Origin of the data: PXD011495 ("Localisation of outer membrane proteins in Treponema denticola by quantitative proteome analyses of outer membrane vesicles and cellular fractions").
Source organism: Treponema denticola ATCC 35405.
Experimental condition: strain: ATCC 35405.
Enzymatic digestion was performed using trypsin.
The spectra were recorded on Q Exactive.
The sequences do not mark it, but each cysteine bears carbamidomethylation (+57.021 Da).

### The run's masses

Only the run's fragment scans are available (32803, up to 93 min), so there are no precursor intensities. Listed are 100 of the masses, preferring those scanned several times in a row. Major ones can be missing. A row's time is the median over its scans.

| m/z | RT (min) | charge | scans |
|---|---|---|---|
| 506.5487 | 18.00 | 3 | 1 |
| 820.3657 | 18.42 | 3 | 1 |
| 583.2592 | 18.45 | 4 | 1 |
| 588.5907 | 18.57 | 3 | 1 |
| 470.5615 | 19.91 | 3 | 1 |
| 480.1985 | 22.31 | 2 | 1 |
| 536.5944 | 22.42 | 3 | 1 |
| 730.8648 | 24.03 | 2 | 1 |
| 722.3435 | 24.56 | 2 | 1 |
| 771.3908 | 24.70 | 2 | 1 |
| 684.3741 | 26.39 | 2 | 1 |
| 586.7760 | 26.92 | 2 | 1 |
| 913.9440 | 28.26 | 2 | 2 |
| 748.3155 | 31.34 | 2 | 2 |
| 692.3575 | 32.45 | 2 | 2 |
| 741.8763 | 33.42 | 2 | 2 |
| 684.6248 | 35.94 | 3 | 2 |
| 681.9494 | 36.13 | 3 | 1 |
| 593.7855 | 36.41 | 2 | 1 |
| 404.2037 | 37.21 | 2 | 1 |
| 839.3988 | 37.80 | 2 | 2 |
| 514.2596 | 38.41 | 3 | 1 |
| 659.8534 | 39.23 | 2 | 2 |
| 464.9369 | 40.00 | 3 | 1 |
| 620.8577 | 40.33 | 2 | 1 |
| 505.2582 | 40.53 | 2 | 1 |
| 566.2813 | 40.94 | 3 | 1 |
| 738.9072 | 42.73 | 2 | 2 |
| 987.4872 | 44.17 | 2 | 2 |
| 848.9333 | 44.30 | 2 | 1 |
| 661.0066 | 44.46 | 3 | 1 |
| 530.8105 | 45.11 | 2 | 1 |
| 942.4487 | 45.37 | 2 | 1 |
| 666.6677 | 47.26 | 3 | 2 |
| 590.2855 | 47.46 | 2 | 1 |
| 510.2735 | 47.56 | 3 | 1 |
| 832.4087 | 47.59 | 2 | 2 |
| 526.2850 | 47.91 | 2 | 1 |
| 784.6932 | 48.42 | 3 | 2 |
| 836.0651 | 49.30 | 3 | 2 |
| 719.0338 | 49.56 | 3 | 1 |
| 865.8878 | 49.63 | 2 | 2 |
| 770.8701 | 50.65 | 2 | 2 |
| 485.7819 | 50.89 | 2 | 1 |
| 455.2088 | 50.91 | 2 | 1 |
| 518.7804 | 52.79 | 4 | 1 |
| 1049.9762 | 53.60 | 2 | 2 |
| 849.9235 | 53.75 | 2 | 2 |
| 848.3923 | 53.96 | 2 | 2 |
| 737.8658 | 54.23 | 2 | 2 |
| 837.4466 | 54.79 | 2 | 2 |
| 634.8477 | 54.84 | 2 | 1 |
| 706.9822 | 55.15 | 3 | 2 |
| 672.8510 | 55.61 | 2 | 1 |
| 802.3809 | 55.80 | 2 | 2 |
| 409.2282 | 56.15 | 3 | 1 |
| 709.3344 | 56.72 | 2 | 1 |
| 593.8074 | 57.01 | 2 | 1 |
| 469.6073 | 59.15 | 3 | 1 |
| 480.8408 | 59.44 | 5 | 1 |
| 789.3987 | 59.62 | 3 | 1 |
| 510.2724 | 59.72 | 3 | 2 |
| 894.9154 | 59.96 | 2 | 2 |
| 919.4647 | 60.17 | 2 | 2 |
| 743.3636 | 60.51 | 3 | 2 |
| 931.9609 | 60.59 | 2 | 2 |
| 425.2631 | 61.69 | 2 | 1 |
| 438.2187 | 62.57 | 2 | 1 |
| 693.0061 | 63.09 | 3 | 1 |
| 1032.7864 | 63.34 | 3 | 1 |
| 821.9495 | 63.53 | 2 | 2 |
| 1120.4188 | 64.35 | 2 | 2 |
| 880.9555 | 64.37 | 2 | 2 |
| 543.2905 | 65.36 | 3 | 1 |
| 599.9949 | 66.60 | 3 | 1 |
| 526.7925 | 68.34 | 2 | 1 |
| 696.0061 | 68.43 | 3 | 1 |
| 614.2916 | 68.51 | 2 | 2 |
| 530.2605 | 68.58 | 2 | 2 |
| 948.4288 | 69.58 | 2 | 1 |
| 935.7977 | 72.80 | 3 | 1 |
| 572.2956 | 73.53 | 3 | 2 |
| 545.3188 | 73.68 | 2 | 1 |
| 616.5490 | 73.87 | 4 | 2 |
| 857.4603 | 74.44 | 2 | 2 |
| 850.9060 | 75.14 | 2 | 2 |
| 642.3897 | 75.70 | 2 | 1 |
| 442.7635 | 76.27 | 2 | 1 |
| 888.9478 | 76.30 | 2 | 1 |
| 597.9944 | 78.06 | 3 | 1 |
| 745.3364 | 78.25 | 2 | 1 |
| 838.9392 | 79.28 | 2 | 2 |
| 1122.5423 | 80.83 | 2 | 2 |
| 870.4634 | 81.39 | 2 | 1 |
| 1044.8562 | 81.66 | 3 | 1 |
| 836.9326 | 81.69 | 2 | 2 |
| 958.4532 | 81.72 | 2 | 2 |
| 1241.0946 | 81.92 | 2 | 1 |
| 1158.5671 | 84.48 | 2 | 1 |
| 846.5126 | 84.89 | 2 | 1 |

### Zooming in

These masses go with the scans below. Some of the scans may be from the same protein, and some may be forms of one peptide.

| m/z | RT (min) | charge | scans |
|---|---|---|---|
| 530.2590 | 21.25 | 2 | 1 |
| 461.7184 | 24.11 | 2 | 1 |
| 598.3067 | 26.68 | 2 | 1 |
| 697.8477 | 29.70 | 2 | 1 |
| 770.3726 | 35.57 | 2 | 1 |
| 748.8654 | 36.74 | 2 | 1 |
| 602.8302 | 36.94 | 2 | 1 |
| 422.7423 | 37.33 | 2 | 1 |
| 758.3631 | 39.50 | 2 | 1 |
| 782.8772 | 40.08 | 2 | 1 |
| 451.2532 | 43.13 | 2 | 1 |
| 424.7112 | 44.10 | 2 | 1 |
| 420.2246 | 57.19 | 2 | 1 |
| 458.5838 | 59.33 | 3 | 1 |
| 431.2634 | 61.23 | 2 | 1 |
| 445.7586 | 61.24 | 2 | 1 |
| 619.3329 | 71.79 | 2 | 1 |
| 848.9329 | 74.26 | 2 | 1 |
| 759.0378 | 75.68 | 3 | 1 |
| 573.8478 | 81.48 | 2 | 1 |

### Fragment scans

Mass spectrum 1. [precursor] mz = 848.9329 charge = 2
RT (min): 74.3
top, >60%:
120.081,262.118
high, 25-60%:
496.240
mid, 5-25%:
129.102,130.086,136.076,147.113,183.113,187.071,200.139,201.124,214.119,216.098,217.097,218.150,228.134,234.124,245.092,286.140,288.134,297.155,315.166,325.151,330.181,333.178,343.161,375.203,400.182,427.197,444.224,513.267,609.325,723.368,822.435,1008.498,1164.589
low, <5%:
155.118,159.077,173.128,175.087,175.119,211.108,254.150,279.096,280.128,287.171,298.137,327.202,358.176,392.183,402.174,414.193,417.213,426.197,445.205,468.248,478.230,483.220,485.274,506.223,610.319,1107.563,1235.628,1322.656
Assigned peaks: 147.113 -> y1 | 218.150 -> y2 | 333.178 -> y3 | 496.240 -> y4 | 609.325 -> y5 | 723.368 -> y6 | 822.435 -> y7 | 1008.498 -> y9 | 1107.563 -> y10 | 1164.589 -> y11 | 1235.628 -> y12 | 1322.656 -> y13 | 262.118 -> b2 | 375.203 -> b3 | 129.102 -> y1-H2O | 130.086 -> y1-NH3 | 200.139 -> y2-H2O | 201.124 -> y2-NH3 | 315.166 -> y3-H2O | 478.230 -> y4-H2O | 245.092 -> b2-NH3 | 358.176 -> b3-NH3 | 444.224 -> b4-H2O | 445.205 -> b4-NH3 | 234.124 -> a2 | 159.077 -> SA internal | 187.071 -> GE internal | 214.119 -> VN internal | 216.098 -> SAG internal | 228.134 -> NL internal | 279.096 -> YD internal | 286.140 -> VGE internal | 325.151 -> EVN-H2O internal | 327.202 -> VNI internal | 343.161 -> EVN internal | 392.183 -> IYD internal | 400.182 -> GEVN internal | 506.223 -> NIYD internal | 120.081 -> imm(F) | 136.076 -> imm(Y)
Leading candidate: FNLSAGVGEVNIYDAK, 0.99
From: Conserved domain protein (TDE_1862, Q73LK0)

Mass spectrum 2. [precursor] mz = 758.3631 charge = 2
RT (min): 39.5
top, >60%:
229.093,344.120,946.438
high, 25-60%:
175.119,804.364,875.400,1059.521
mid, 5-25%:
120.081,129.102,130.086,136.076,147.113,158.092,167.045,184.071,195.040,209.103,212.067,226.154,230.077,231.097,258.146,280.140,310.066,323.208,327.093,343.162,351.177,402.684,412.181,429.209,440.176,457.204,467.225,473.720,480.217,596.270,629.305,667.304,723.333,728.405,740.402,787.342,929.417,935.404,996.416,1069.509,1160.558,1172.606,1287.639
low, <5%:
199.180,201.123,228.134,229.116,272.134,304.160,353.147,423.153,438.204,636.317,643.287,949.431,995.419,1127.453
Assigned peaks: 175.119 -> y1 | 304.160 -> y2 | 467.225 -> y3 | 596.270 -> y4 | 667.304 -> y5 | 804.364 -> y6 | 402.684 -> y6²⁺ | 875.400 -> y7 | 438.204 -> y7²⁺ | 946.438 -> y8 | 473.720 -> y8²⁺ | 1059.521 -> y9 | 1172.606 -> y10 | 1287.639 -> y11 | 229.093 -> b2 | 344.120 -> b3 | 457.204 -> b4 | 158.092 -> y1-NH3 | 787.342 -> y6-NH3 | 929.417 -> y8-NH3 | 212.067 -> b2-NH3 | 327.093 -> b3-NH3 | 440.176 -> b4-NH3 | 429.209 -> a4 | 201.123 -> DL-CO internal | 209.103 -> AH internal | 229.116 -> DL internal | 230.077 -> ND internal | 280.140 -> AAH internal | 343.162 -> NDL internal | 351.177 -> AAHA internal | 136.076 -> imm(Y)
Leading candidate: NNDLIAAHAEYER, 0.99
From: Endonuclease MutS2 (mutS2, Q73MQ8)

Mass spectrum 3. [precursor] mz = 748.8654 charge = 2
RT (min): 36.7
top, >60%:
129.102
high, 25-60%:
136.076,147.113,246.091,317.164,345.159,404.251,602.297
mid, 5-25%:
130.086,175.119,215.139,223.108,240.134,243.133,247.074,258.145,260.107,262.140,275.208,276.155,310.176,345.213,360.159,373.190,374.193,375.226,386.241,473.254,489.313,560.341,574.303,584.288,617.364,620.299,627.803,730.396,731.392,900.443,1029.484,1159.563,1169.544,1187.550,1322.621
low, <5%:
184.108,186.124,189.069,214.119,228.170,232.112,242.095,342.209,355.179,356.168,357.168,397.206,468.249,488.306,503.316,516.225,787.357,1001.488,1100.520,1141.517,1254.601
Assigned peaks: 147.113 -> y1 | 310.176 -> y2 | 397.206 -> y3 | 468.249 -> y4 | 1141.517 -> y10 | 1254.601 -> y11 | 627.803 -> y11²⁺ | 243.133 -> b2 | 900.443 -> b8 | 1029.484 -> b9 | 1100.520 -> b10 | 1187.550 -> b11 | 129.102 -> y1-H2O | 130.086 -> y1-NH3 | 1169.544 -> b11-H2O | 215.139 -> a2 | 1001.488 -> a9 | 1159.563 -> a11 | 136.076 -> imm(Y)
Leading candidate: IEISDRADEASYK, 0.99
From: Conserved domain protein (TDE_1862, Q73LK0)

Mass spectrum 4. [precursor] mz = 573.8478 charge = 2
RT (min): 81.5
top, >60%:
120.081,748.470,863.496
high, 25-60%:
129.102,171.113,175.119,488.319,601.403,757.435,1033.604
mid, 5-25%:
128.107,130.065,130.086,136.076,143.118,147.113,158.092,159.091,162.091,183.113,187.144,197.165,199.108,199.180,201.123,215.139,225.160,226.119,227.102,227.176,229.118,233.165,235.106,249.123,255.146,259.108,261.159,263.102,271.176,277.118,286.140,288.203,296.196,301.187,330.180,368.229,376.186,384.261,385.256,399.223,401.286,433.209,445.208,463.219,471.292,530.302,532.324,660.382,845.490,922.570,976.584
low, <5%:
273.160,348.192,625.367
Assigned peaks: 175.119 -> y1 | 288.203 -> y2 | 401.286 -> y3 | 488.319 -> y4 | 601.403 -> y5 | 748.470 -> y6 | 863.496 -> y7 | 976.584 -> y8 | 1033.604 -> y9 | 171.113 -> b2 | 399.223 -> b4 | 158.092 -> y1-NH3 | 271.176 -> y2-NH3 | 384.261 -> y3-NH3 | 471.292 -> y4-NH3 | 845.490 -> y7-H2O | 143.118 -> a2 | 183.113 -> LS-H2O internal | 199.180 -> LL-CO internal | 201.123 -> LS internal | 227.176 -> LL internal | 229.118 -> ID internal | 233.165 -> FL-CO internal | 235.106 -> DF-CO internal | 261.159 -> FL internal | 263.102 -> DF internal | 286.140 -> GID internal | 330.180 -> FLS-H2O internal | 348.192 -> FLS internal | 376.186 -> IDF internal | 433.209 -> GIDF internal | 463.219 -> DFLS internal | 120.081 -> imm(F)
Leading candidate: LGIDFLSLLR, 0.99
From: Endonuclease MutS2 (mutS2, Q73MQ8)

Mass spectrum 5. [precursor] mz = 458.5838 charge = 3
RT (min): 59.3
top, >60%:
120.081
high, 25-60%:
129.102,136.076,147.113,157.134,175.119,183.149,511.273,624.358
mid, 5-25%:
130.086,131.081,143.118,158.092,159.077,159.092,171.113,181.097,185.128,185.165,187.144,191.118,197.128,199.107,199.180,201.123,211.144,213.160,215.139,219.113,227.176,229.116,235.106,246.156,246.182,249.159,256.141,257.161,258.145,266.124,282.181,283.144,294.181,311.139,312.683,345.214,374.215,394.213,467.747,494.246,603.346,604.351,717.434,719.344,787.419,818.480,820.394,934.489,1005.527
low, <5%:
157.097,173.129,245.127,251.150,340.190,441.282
Assigned peaks: 175.119 -> y1 | 246.156 -> y2 | 374.215 -> y3 | 511.273 -> y4 | 256.141 -> y4²⁺ | 624.358 -> y5 | 312.683 -> y5²⁺ | 787.419 -> y6 | 394.213 -> y6²⁺ | 934.489 -> y7 | 467.747 -> y7²⁺ | 1005.527 -> y8 | 159.077 -> b2 | 158.092 -> y1-NH3 | 494.246 -> y4-NH3 | 131.081 -> a2 | 157.134 -> LA-CO internal | 171.113 -> TP-CO internal | 181.097 -> TP-H2O internal | 183.149 -> PL-CO internal | 185.128 -> LA internal | 191.118 -> AF-CO internal | 199.107 -> TP internal | 211.144 -> PL internal | 219.113 -> AF internal | 251.150 -> LH internal | 266.124 -> HQ internal | 282.181 -> PLA internal | 283.144 -> FY-CO internal | 311.139 -> FY internal | 120.081 -> imm(F) | 136.076 -> imm(Y)
Leading candidate: GTPLAFYLHQAR, 0.99
From: Endonuclease MutS2 (mutS2, Q73MQ8)

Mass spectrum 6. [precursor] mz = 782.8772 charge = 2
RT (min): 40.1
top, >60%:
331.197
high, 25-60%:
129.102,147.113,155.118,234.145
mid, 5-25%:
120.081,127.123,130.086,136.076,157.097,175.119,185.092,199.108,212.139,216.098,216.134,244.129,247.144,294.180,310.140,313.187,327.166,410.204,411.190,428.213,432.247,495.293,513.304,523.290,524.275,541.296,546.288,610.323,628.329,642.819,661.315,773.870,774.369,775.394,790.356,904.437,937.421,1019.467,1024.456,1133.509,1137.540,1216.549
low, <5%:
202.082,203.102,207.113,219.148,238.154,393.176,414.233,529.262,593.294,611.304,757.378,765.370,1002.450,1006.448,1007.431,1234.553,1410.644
Assigned peaks: 147.113 -> y1 | 234.145 -> y2 | 331.197 -> y3 | 432.247 -> y4 | 546.288 -> y5 | 661.315 -> y6 | 790.356 -> y7 | 937.421 -> y8 | 1024.456 -> y9 | 1137.540 -> y10 | 1410.644 -> y13 | 155.118 -> b1 | 212.139 -> b2 | 327.166 -> b3 | 428.213 -> b4 | 541.296 -> b5 | 628.329 -> b6 | 775.394 -> b7 | 904.437 -> b8 | 1019.467 -> b9 | 1133.509 -> b10 | 1234.553 -> b11 | 129.102 -> y1-H2O | 130.086 -> y1-NH3 | 216.134 -> y2-H2O | 313.187 -> y3-H2O | 414.233 -> y4-H2O | 529.262 -> y5-NH3 | 1006.448 -> y9-H2O | 1007.431 -> y9-NH3 | 310.140 -> b3-NH3 | 410.204 -> b4-H2O | 411.190 -> b4-NH3 | 523.290 -> b5-H2O | 524.275 -> b5-NH3 | 610.323 -> b6-H2O | 611.304 -> b6-NH3 | 1216.549 -> b11-H2O | 127.123 -> a1 | 513.304 -> a5 | 773.870 -> precursor-H2O²⁺ | 774.369 -> precursor-NH3²⁺ | 157.097 -> PS-CO internal | 185.092 -> PS internal | 199.108 -> TP internal | 216.098 -> NT internal | 120.081 -> imm(F)
Leading candidate: [Delta:H(2)C(2)]-KGDTISFEDNTPSK, 0.90
From: Conserved domain protein (TDE_1862, Q73LK0)

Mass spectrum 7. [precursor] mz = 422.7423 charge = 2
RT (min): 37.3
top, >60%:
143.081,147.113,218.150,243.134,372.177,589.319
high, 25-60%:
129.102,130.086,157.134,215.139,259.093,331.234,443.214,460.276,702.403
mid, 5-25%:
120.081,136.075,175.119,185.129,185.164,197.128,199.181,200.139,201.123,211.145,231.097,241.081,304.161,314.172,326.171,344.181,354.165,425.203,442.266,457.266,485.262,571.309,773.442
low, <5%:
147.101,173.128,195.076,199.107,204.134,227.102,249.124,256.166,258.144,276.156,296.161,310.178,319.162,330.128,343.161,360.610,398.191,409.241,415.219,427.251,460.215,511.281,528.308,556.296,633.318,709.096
Assigned peaks: 147.113 -> y1 | 218.150 -> y2 | 331.234 -> y3 | 460.276 -> y4 | 589.319 -> y5 | 702.403 -> y6 | 773.442 -> y7 | 143.081 -> b2 | 256.166 -> b3 | 129.102 -> y1-H2O | 130.086 -> y1-NH3 | 200.139 -> y2-H2O | 201.123 -> y2-NH3 | 442.266 -> y4-H2O | 571.309 -> y5-H2O | 157.134 -> AL-CO internal | 185.129 -> AL internal | 215.139 -> LE-CO internal | 231.097 -> EE-CO internal | 241.081 -> EE-H2O internal | 243.134 -> LE internal | 259.093 -> EE internal | 296.161 -> ALE-H2O internal | 314.172 -> ALE internal | 354.165 -> LEE-H2O internal | 372.177 -> LEE internal | 443.214 -> ALEE internal | 485.262 -> LEEI internal
Leading candidate: AALEEIAK, 0.99
From: Large ribosomal subunit protein uL11 (rplK, P62443)

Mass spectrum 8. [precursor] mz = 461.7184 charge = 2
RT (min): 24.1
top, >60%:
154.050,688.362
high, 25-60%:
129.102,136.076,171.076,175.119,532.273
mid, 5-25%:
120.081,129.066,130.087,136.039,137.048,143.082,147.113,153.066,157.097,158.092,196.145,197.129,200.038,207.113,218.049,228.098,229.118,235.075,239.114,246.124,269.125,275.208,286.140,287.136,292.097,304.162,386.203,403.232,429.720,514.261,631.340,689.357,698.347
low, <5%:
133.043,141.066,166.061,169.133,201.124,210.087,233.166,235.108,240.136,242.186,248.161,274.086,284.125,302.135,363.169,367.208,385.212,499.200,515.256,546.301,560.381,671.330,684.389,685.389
Assigned peaks: 175.119 -> y1 | 304.162 -> y2 | 403.232 -> y3 | 532.273 -> y4 | 631.340 -> y5 | 688.362 -> y6 | 235.075 -> b2 | 292.097 -> b3 | 158.092 -> y1-NH3 | 287.136 -> y2-NH3 | 386.203 -> y3-NH3 | 514.261 -> y4-H2O | 671.330 -> y6-NH3 | 171.076 -> b2-CH4SO | 228.098 -> b3-CH4SO | 274.086 -> b3-H2O | 429.720 -> precursor-CH4SO²⁺ | 286.140 -> GVE internal
Leading candidate: SM[Oxidation]GVEVER, 0.99
From: Large ribosomal subunit protein uL11 (rplK, P62443)

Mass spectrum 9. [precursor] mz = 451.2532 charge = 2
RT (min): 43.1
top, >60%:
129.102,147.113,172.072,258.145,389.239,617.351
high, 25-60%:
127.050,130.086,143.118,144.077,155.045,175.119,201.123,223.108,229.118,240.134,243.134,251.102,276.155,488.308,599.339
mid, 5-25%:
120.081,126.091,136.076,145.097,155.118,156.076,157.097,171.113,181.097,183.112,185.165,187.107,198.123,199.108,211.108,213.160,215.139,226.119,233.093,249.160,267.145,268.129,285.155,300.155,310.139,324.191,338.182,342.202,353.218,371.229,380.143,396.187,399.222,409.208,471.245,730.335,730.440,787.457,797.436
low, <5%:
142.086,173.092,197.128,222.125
Assigned peaks: nothing assigned
Leading candidate: no reliable match

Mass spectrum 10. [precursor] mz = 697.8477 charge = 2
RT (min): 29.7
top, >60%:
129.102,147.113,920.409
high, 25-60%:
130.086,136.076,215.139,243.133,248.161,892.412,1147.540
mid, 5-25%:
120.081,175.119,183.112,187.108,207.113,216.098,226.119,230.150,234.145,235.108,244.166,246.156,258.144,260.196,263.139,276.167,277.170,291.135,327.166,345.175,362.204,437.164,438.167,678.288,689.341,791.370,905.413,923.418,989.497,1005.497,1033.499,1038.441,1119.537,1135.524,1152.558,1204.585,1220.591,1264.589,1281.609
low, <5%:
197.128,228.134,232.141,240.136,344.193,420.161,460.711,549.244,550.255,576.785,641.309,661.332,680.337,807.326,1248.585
Assigned peaks: 147.113 -> y1 | 248.161 -> y2 | 362.204 -> y3 | 989.497 -> y8 | 1152.558 -> y9 | 576.785 -> y9²⁺ | 1281.609 -> y10 | 641.309 -> y10²⁺ | 243.133 -> b2 | 791.370 -> b6 | 920.409 -> b7 | 460.711 -> b7²⁺ | 1033.499 -> b8 | 1147.540 -> b9 | 1248.585 -> b10 | 129.102 -> y1-H2O | 130.086 -> y1-NH3 | 230.150 -> y2-H2O | 344.193 -> y3-H2O | 345.175 -> y3-NH3 | 1264.589 -> y10-NH3 | 215.139 -> a2 | 892.412 -> a7 | 1005.497 -> a8 | 1119.537 -> a9 | 1220.591 -> a10 | 689.341 -> precursor-NH3²⁺ | 216.098 -> NT internal | 228.134 -> IN internal | 549.244 -> YNRD internal | 136.076 -> imm(Y)
Leading candidate: IEYNRDEINTK, 0.99
From: Uncharacterized protein (TDE_1553, Q73MF5)

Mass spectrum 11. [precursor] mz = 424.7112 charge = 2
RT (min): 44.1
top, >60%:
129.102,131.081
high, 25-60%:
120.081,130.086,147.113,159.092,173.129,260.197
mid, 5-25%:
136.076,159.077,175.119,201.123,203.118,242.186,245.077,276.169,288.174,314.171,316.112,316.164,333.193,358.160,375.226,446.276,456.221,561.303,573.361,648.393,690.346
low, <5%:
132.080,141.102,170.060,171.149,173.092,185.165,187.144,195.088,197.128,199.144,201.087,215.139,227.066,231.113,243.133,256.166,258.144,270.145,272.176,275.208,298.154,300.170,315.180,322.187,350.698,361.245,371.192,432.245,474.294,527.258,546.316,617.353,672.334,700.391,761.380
Assigned peaks: 147.113 -> y1 | 333.193 -> y2 | 446.276 -> y3 | 561.303 -> y4 | 690.346 -> y5 | 761.380 -> y6 | 159.077 -> b2 | 129.102 -> y1-H2O | 130.086 -> y1-NH3 | 315.180 -> y2-H2O | 316.164 -> y2-NH3 | 672.334 -> y5-H2O | 131.081 -> a2 | 316.112 -> AED internal | 358.160 -> EDL internal | 159.092 -> imm(W)
Leading candidate: SAEDLWK, 0.99
From: HD domain protein (TDE_1373, Q73MY3)

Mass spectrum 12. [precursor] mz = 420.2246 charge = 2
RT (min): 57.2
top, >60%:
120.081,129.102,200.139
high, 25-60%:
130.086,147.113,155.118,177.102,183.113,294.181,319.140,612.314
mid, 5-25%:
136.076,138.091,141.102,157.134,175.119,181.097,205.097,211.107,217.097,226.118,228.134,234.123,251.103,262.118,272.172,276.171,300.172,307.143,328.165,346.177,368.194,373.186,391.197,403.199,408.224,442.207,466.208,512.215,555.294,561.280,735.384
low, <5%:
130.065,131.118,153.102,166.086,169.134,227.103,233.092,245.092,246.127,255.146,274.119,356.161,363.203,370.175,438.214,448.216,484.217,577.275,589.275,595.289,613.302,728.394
Assigned peaks: 147.113 -> y1 | 294.181 -> y2 | 408.224 -> y3 | 555.294 -> y4 | 612.314 -> y5 | 363.203 -> y6²⁺ | 228.134 -> b2 | 129.102 -> y1-H2O | 130.086 -> y1-NH3 | 276.171 -> y2-H2O | 391.197 -> y3-NH3 | 595.289 -> y5-NH3 | 211.107 -> b2-NH3 | 200.139 -> a2 | 177.102 -> GF-CO internal | 205.097 -> GF internal | 234.123 -> FN-CO internal | 262.118 -> FN internal | 319.140 -> GFN internal | 466.208 -> GFNF internal | 120.081 -> imm(F)
Leading candidate: NLGFNFK, 0.99
From: Conserved domain protein (TDE_1862, Q73LK0)

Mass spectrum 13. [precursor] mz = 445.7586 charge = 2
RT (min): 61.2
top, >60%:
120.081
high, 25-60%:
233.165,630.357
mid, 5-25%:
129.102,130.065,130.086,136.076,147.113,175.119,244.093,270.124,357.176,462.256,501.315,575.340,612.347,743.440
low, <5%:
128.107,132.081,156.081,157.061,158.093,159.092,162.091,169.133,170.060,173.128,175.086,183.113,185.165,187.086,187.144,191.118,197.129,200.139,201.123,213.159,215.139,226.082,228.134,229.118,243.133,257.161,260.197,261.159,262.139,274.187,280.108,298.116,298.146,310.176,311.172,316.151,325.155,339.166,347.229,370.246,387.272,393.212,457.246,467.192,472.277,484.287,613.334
Assigned peaks: 175.119 -> y1 | 274.187 -> y2 | 387.272 -> y3 | 501.315 -> y4 | 630.357 -> y5 | 743.440 -> y6 | 261.159 -> b2 | 158.093 -> y1-NH3 | 257.161 -> y2-NH3 | 370.246 -> y3-NH3 | 484.287 -> y4-NH3 | 612.347 -> y5-H2O | 613.334 -> y5-NH3 | 233.165 -> a2 | 185.165 -> LV-CO internal | 200.139 -> NL-CO internal | 213.159 -> LV internal | 215.139 -> LE-CO internal | 226.082 -> EN-H2O internal | 228.134 -> NL internal | 243.133 -> LE internal | 244.093 -> EN internal | 339.166 -> LEN-H2O internal | 357.176 -> LEN internal | 120.081 -> imm(F)
Leading candidate: FLENLVR, 0.98
From: Endonuclease MutS2 (mutS2, Q73MQ8)

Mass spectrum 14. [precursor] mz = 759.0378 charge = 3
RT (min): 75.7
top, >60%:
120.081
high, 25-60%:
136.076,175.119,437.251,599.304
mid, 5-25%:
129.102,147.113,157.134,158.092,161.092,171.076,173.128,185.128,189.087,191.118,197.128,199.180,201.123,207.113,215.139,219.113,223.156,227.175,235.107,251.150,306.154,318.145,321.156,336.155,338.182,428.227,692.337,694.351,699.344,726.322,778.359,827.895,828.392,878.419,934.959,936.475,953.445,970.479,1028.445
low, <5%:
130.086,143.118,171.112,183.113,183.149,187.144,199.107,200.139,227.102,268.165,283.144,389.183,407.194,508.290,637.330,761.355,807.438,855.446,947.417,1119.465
Assigned peaks: 175.119 -> y1 | 338.182 -> y2 | 437.251 -> y3 | 699.344 -> y5 | 855.446 -> y6 | 428.227 -> y6²⁺ | 970.479 -> y7 | 599.304 -> y9²⁺ | 692.337 -> y11²⁺ | 778.359 -> y13²⁺ | 827.895 -> y14²⁺ | 878.419 -> y15²⁺ | 934.959 -> y16²⁺ | 189.087 -> b2 | 336.155 -> b3 | 407.194 -> b4 | 158.092 -> y1-NH3 | 321.156 -> y2-NH3 | 953.445 -> y7-NH3 | 171.076 -> b2-H2O | 318.145 -> b3-H2O | 389.183 -> b4-H2O | 161.092 -> a2 | 157.134 -> AL-CO internal | 173.128 -> TV-CO internal | 183.113 -> TV-H2O internal | 185.128 -> AL internal | 187.144 -> LT-CO internal | 191.118 -> FA-CO internal | 197.128 -> LT-H2O internal | 201.123 -> TV internal | 207.113 -> SF-CO internal | 215.139 -> LT internal | 219.113 -> FA internal | 235.107 -> SF internal | 120.081 -> imm(F) | 136.076 -> imm(Y) | 828.392 -> y14²⁺ iso1
Leading candidate: TSFALTVGDADNIDRFDVYR, 0.99
From: HD domain protein (TDE_1373, Q73MY3)
Probable co-eluting peptide: HISGLEGIEYFSNTYQEMR, charge 3, m/z 758.69; its peaks: 251.150 -> b2 | 508.290 -> b5 | 637.330 -> b6 | 694.351 -> b7 | 726.322 -> y5 | 807.438 -> b8 | 936.475 -> b9 | 1028.445 -> y8

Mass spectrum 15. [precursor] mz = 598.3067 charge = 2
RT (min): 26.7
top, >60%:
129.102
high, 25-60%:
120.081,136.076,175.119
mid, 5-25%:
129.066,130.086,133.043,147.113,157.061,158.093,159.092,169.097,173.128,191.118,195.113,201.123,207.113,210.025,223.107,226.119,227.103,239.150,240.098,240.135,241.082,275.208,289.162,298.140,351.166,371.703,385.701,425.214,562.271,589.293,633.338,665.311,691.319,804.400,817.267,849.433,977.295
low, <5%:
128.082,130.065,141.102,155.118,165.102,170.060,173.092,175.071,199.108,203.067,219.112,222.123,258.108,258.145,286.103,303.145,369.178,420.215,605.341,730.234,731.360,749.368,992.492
Assigned peaks: 175.119 -> y1 | 425.214 -> y3 | 562.271 -> y4 | 691.319 -> y5 | 804.400 -> y6 | 633.338 -> b5 | 385.701 -> b6²⁺ | 158.093 -> y1-NH3 | 420.215 -> b7-H2O²⁺ | 207.113 -> a2 | 605.341 -> a5 | 589.293 -> precursor-NH3²⁺ | 136.076 -> imm(Y)
Leading candidate: AYRLEHSYR as its M+1 isotope, 0.99
From: HD domain protein (TDE_1373, Q73MY3)

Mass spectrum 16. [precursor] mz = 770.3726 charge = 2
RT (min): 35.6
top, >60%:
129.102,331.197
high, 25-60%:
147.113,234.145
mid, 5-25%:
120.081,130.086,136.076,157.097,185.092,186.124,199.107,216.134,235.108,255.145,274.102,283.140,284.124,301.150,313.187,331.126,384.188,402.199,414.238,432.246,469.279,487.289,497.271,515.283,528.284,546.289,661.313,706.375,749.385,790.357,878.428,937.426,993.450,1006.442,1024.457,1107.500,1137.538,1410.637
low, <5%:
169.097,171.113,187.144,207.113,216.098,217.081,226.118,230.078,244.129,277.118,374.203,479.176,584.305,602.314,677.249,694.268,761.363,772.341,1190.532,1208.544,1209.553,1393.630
Assigned peaks: 147.113 -> y1 | 234.145 -> y2 | 331.197 -> y3 | 432.246 -> y4 | 546.289 -> y5 | 661.313 -> y6 | 790.357 -> y7 | 937.426 -> y8 | 1024.457 -> y9 | 1137.538 -> y10 | 1410.637 -> y13 | 186.124 -> b2 | 301.150 -> b3 | 402.199 -> b4 | 515.283 -> b5 | 602.314 -> b6 | 749.385 -> b7 | 878.428 -> b8 | 993.450 -> b9 | 1107.500 -> b10 | 1208.544 -> b11 | 129.102 -> y1-H2O | 130.086 -> y1-NH3 | 216.134 -> y2-H2O | 313.187 -> y3-H2O | 414.238 -> y4-H2O | 772.341 -> y7-H2O | 1006.442 -> y9-H2O | 169.097 -> b2-NH3 | 283.140 -> b3-H2O | 284.124 -> b3-NH3 | 384.188 -> b4-H2O | 497.271 -> b5-H2O | 584.305 -> b6-H2O | 1190.532 -> b11-H2O | 374.203 -> a4 | 487.289 -> a5 | 761.363 -> precursor-NH3²⁺ | 157.097 -> PS-CO internal | 171.113 -> TP-CO internal | 185.092 -> PS internal | 199.107 -> TP internal | 207.113 -> SF-CO internal | 216.098 -> NT internal | 217.081 -> DT internal | 230.078 -> DN internal | 235.108 -> SF internal | 274.102 -> GDT internal | 277.118 -> FE internal | 331.126 -> DNT internal | 479.176 -> SFED internal | 120.081 -> imm(F) | 1209.553 -> b11 iso1
Leading candidate: KGDTISFEDNTPSK as its M+1 isotope, 0.99
From: Conserved domain protein (TDE_1862, Q73LK0)

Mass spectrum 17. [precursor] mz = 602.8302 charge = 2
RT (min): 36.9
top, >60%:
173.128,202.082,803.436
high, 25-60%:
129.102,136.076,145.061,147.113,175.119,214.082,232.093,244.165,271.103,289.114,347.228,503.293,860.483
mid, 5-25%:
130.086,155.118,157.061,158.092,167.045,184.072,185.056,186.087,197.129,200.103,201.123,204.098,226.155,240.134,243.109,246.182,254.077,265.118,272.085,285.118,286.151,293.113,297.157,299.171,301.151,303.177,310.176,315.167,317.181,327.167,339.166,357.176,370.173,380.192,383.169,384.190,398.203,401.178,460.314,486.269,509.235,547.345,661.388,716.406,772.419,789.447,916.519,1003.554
Assigned peaks: 147.113 -> y1 | 246.182 -> y2 | 347.228 -> y3 | 460.314 -> y4 | 547.345 -> y5 | 661.388 -> y6 | 789.447 -> y7 | 860.483 -> y8 | 145.061 -> b2 | 232.093 -> b3 | 129.102 -> y1-H2O | 130.086 -> y1-NH3 | 772.419 -> y7-NH3 | 214.082 -> b3-H2O | 327.167 -> b4-H2O | 398.203 -> b5-H2O | 204.098 -> a3 | 297.157 -> NSI-H2O internal | 315.167 -> NSI internal | 401.178 -> AQNS internal
Leading candidate: SGSIAQNSITVK, 0.99
From: Conserved domain protein (TDE_1862, Q73LK0)

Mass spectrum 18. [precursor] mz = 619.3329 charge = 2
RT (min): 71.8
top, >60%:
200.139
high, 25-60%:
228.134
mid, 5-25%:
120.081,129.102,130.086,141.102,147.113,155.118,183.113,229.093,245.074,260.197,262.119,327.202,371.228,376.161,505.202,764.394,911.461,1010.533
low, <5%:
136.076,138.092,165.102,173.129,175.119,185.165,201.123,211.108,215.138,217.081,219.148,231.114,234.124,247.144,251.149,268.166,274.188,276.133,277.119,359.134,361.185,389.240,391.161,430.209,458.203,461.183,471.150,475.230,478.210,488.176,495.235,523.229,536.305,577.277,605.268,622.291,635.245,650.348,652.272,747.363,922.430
Assigned peaks: 147.113 -> y1 | 260.197 -> y2 | 389.240 -> y3 | 536.305 -> y4 | 650.348 -> y5 | 764.394 -> y6 | 911.461 -> y7 | 1010.533 -> y8 | 228.134 -> b2 | 327.202 -> b3 | 129.102 -> y1-H2O | 130.086 -> y1-NH3 | 371.228 -> y3-H2O | 747.363 -> y6-NH3 | 211.108 -> b2-NH3 | 200.139 -> a2 | 219.148 -> VF-CO internal | 229.093 -> NN internal | 234.124 -> FN-CO internal | 247.144 -> VF internal | 262.119 -> FN internal | 277.119 -> FE internal | 361.185 -> VFN internal | 376.161 -> FNN internal | 391.161 -> NFE internal | 475.230 -> VFNN internal | 505.202 -> NNFE internal | 523.229 -> FNNF internal | 120.081 -> imm(F)
Leading candidate: NIVFNNFEIK, 0.99
From: Conserved domain protein (TDE_1862, Q73LK0)

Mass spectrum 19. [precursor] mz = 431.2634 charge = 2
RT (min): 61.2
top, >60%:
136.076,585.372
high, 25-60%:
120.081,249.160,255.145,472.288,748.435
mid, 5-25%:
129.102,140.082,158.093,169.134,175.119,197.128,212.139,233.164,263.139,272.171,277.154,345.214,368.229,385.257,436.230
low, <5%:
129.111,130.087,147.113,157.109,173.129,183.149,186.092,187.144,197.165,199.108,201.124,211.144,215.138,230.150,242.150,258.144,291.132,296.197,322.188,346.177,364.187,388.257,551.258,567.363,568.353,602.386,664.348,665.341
Assigned peaks: 175.119 -> y1 | 272.171 -> y2 | 385.257 -> y3 | 472.288 -> y4 | 585.372 -> y5 | 748.435 -> y6 | 277.154 -> b2 | 157.109 -> y1-H2O | 158.093 -> y1-NH3 | 255.145 -> y2-NH3 | 368.229 -> y3-NH3 | 567.363 -> y5-H2O | 249.160 -> a2 | 173.129 -> IS-CO internal | 183.149 -> LP-CO internal | 201.124 -> IS internal | 211.144 -> LP internal | 346.177 -> YIS-H2O internal | 364.187 -> YIS internal | 136.076 -> imm(Y)
Leading candidate: IYISLPR, 0.99
From: Conserved domain protein (TDE_1862, Q73LK0)

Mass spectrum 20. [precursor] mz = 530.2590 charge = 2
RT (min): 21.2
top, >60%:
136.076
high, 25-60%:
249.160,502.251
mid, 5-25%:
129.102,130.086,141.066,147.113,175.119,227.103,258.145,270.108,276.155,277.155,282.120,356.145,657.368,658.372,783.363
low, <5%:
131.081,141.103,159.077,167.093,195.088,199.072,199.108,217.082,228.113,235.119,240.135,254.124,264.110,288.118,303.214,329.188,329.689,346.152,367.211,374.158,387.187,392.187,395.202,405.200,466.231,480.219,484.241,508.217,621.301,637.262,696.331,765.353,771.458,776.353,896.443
Assigned peaks: 147.113 -> y1 | 276.155 -> y2 | 405.200 -> y3 | 502.251 -> y4 | 696.331 -> y6 | 783.363 -> y7 | 392.187 -> y7²⁺ | 896.443 -> y8 | 277.155 -> b2 | 129.102 -> y1-H2O | 130.086 -> y1-NH3 | 258.145 -> y2-H2O | 387.187 -> y3-H2O | 484.241 -> y4-H2O | 621.301 -> y5-H2O | 765.353 -> y7-H2O | 249.160 -> a2 | 167.093 -> GH-CO internal | 195.088 -> GH internal | 199.108 -> PE-CO internal | 227.103 -> PE internal | 235.119 -> HP internal | 264.110 -> SGH-H2O internal | 282.120 -> SGH internal | 356.145 -> PEE internal | 395.202 -> LSGH internal | 136.076 -> imm(Y)
Leading candidate: YLSGHPEEK, 0.99
From: HD domain protein (TDE_1373, Q73MY3)

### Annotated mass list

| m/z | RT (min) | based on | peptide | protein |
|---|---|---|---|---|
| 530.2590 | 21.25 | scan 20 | YLSGHPEEK | HD domain protein (Q73MY3) |
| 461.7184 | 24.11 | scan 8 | SM[Oxidation]GVEVER | rplK |
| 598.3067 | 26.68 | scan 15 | AYRLEHSYR as its M+1 isotope | HD domain protein (Q73MY3) |
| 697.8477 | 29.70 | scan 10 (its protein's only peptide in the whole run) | IEYNRDEINTK | Uncharacterized protein (Q73MF5) (rests on one peptide) |
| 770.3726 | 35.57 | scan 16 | KGDTISFEDNTPSK as its M+1 isotope | Conserved domain protein (Q73LK0) |
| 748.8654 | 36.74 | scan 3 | IEISDRADEASYK | Conserved domain protein (Q73LK0) |
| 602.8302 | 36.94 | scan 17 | SGSIAQNSITVK | Conserved domain protein (Q73LK0) |
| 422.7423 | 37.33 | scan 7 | AALEEIAK | rplK |
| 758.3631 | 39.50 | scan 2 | NNDLIAAHAEYER | mutS2 |
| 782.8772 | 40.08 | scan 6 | [Delta:H(2)C(2)]-KGDTISFEDNTPSK | Conserved domain protein (Q73LK0) |
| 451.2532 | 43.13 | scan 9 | unassigned | - |
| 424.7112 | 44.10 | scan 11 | SAEDLWK | HD domain protein (Q73MY3) |
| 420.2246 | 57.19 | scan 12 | NLGFNFK | Conserved domain protein (Q73LK0) |
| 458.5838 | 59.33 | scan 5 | GTPLAFYLHQAR | mutS2 |
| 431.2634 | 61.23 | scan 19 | IYISLPR | Conserved domain protein (Q73LK0) |
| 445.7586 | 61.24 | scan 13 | FLENLVR | mutS2 |
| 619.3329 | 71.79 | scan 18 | NIVFNNFEIK | Conserved domain protein (Q73LK0) |
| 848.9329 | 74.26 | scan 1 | FNLSAGVGEVNIYDAK | Conserved domain protein (Q73LK0) |
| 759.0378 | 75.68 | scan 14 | TSFALTVGDADNIDRFDVYR | HD domain protein (Q73MY3) |
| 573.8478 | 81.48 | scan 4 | LGIDFLSLLR | mutS2 |

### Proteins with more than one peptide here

- Scans 1, 3, 6, 12, 16, 17, 18 and 19: 7 peptides of Conserved domain protein (TDE_1862, Q73LK0). These scans cover residues 107-119, 133-146, 150-156, 162-178, 194-209 and 300-311 of its 323 residues.
- Scans 2, 4, 5 and 13: 4 peptides of Endonuclease MutS2 (mutS2, Q73MQ8). These scans cover residues 49-58, 234-246, 315-326 and 603-609 of its 818 residues.
- Scans 7 and 8: 2 peptides of Large ribosomal subunit protein uL11 (rplK, P62443). These scans cover residues 105-112 and 136-143 of its 143 residues.
- Scans 11, 14, 15 and 20: 4 peptides of HD domain protein (TDE_1373, Q73MY3). These scans cover residues 26-43, 130-149 and 190-196 of its 220 residues.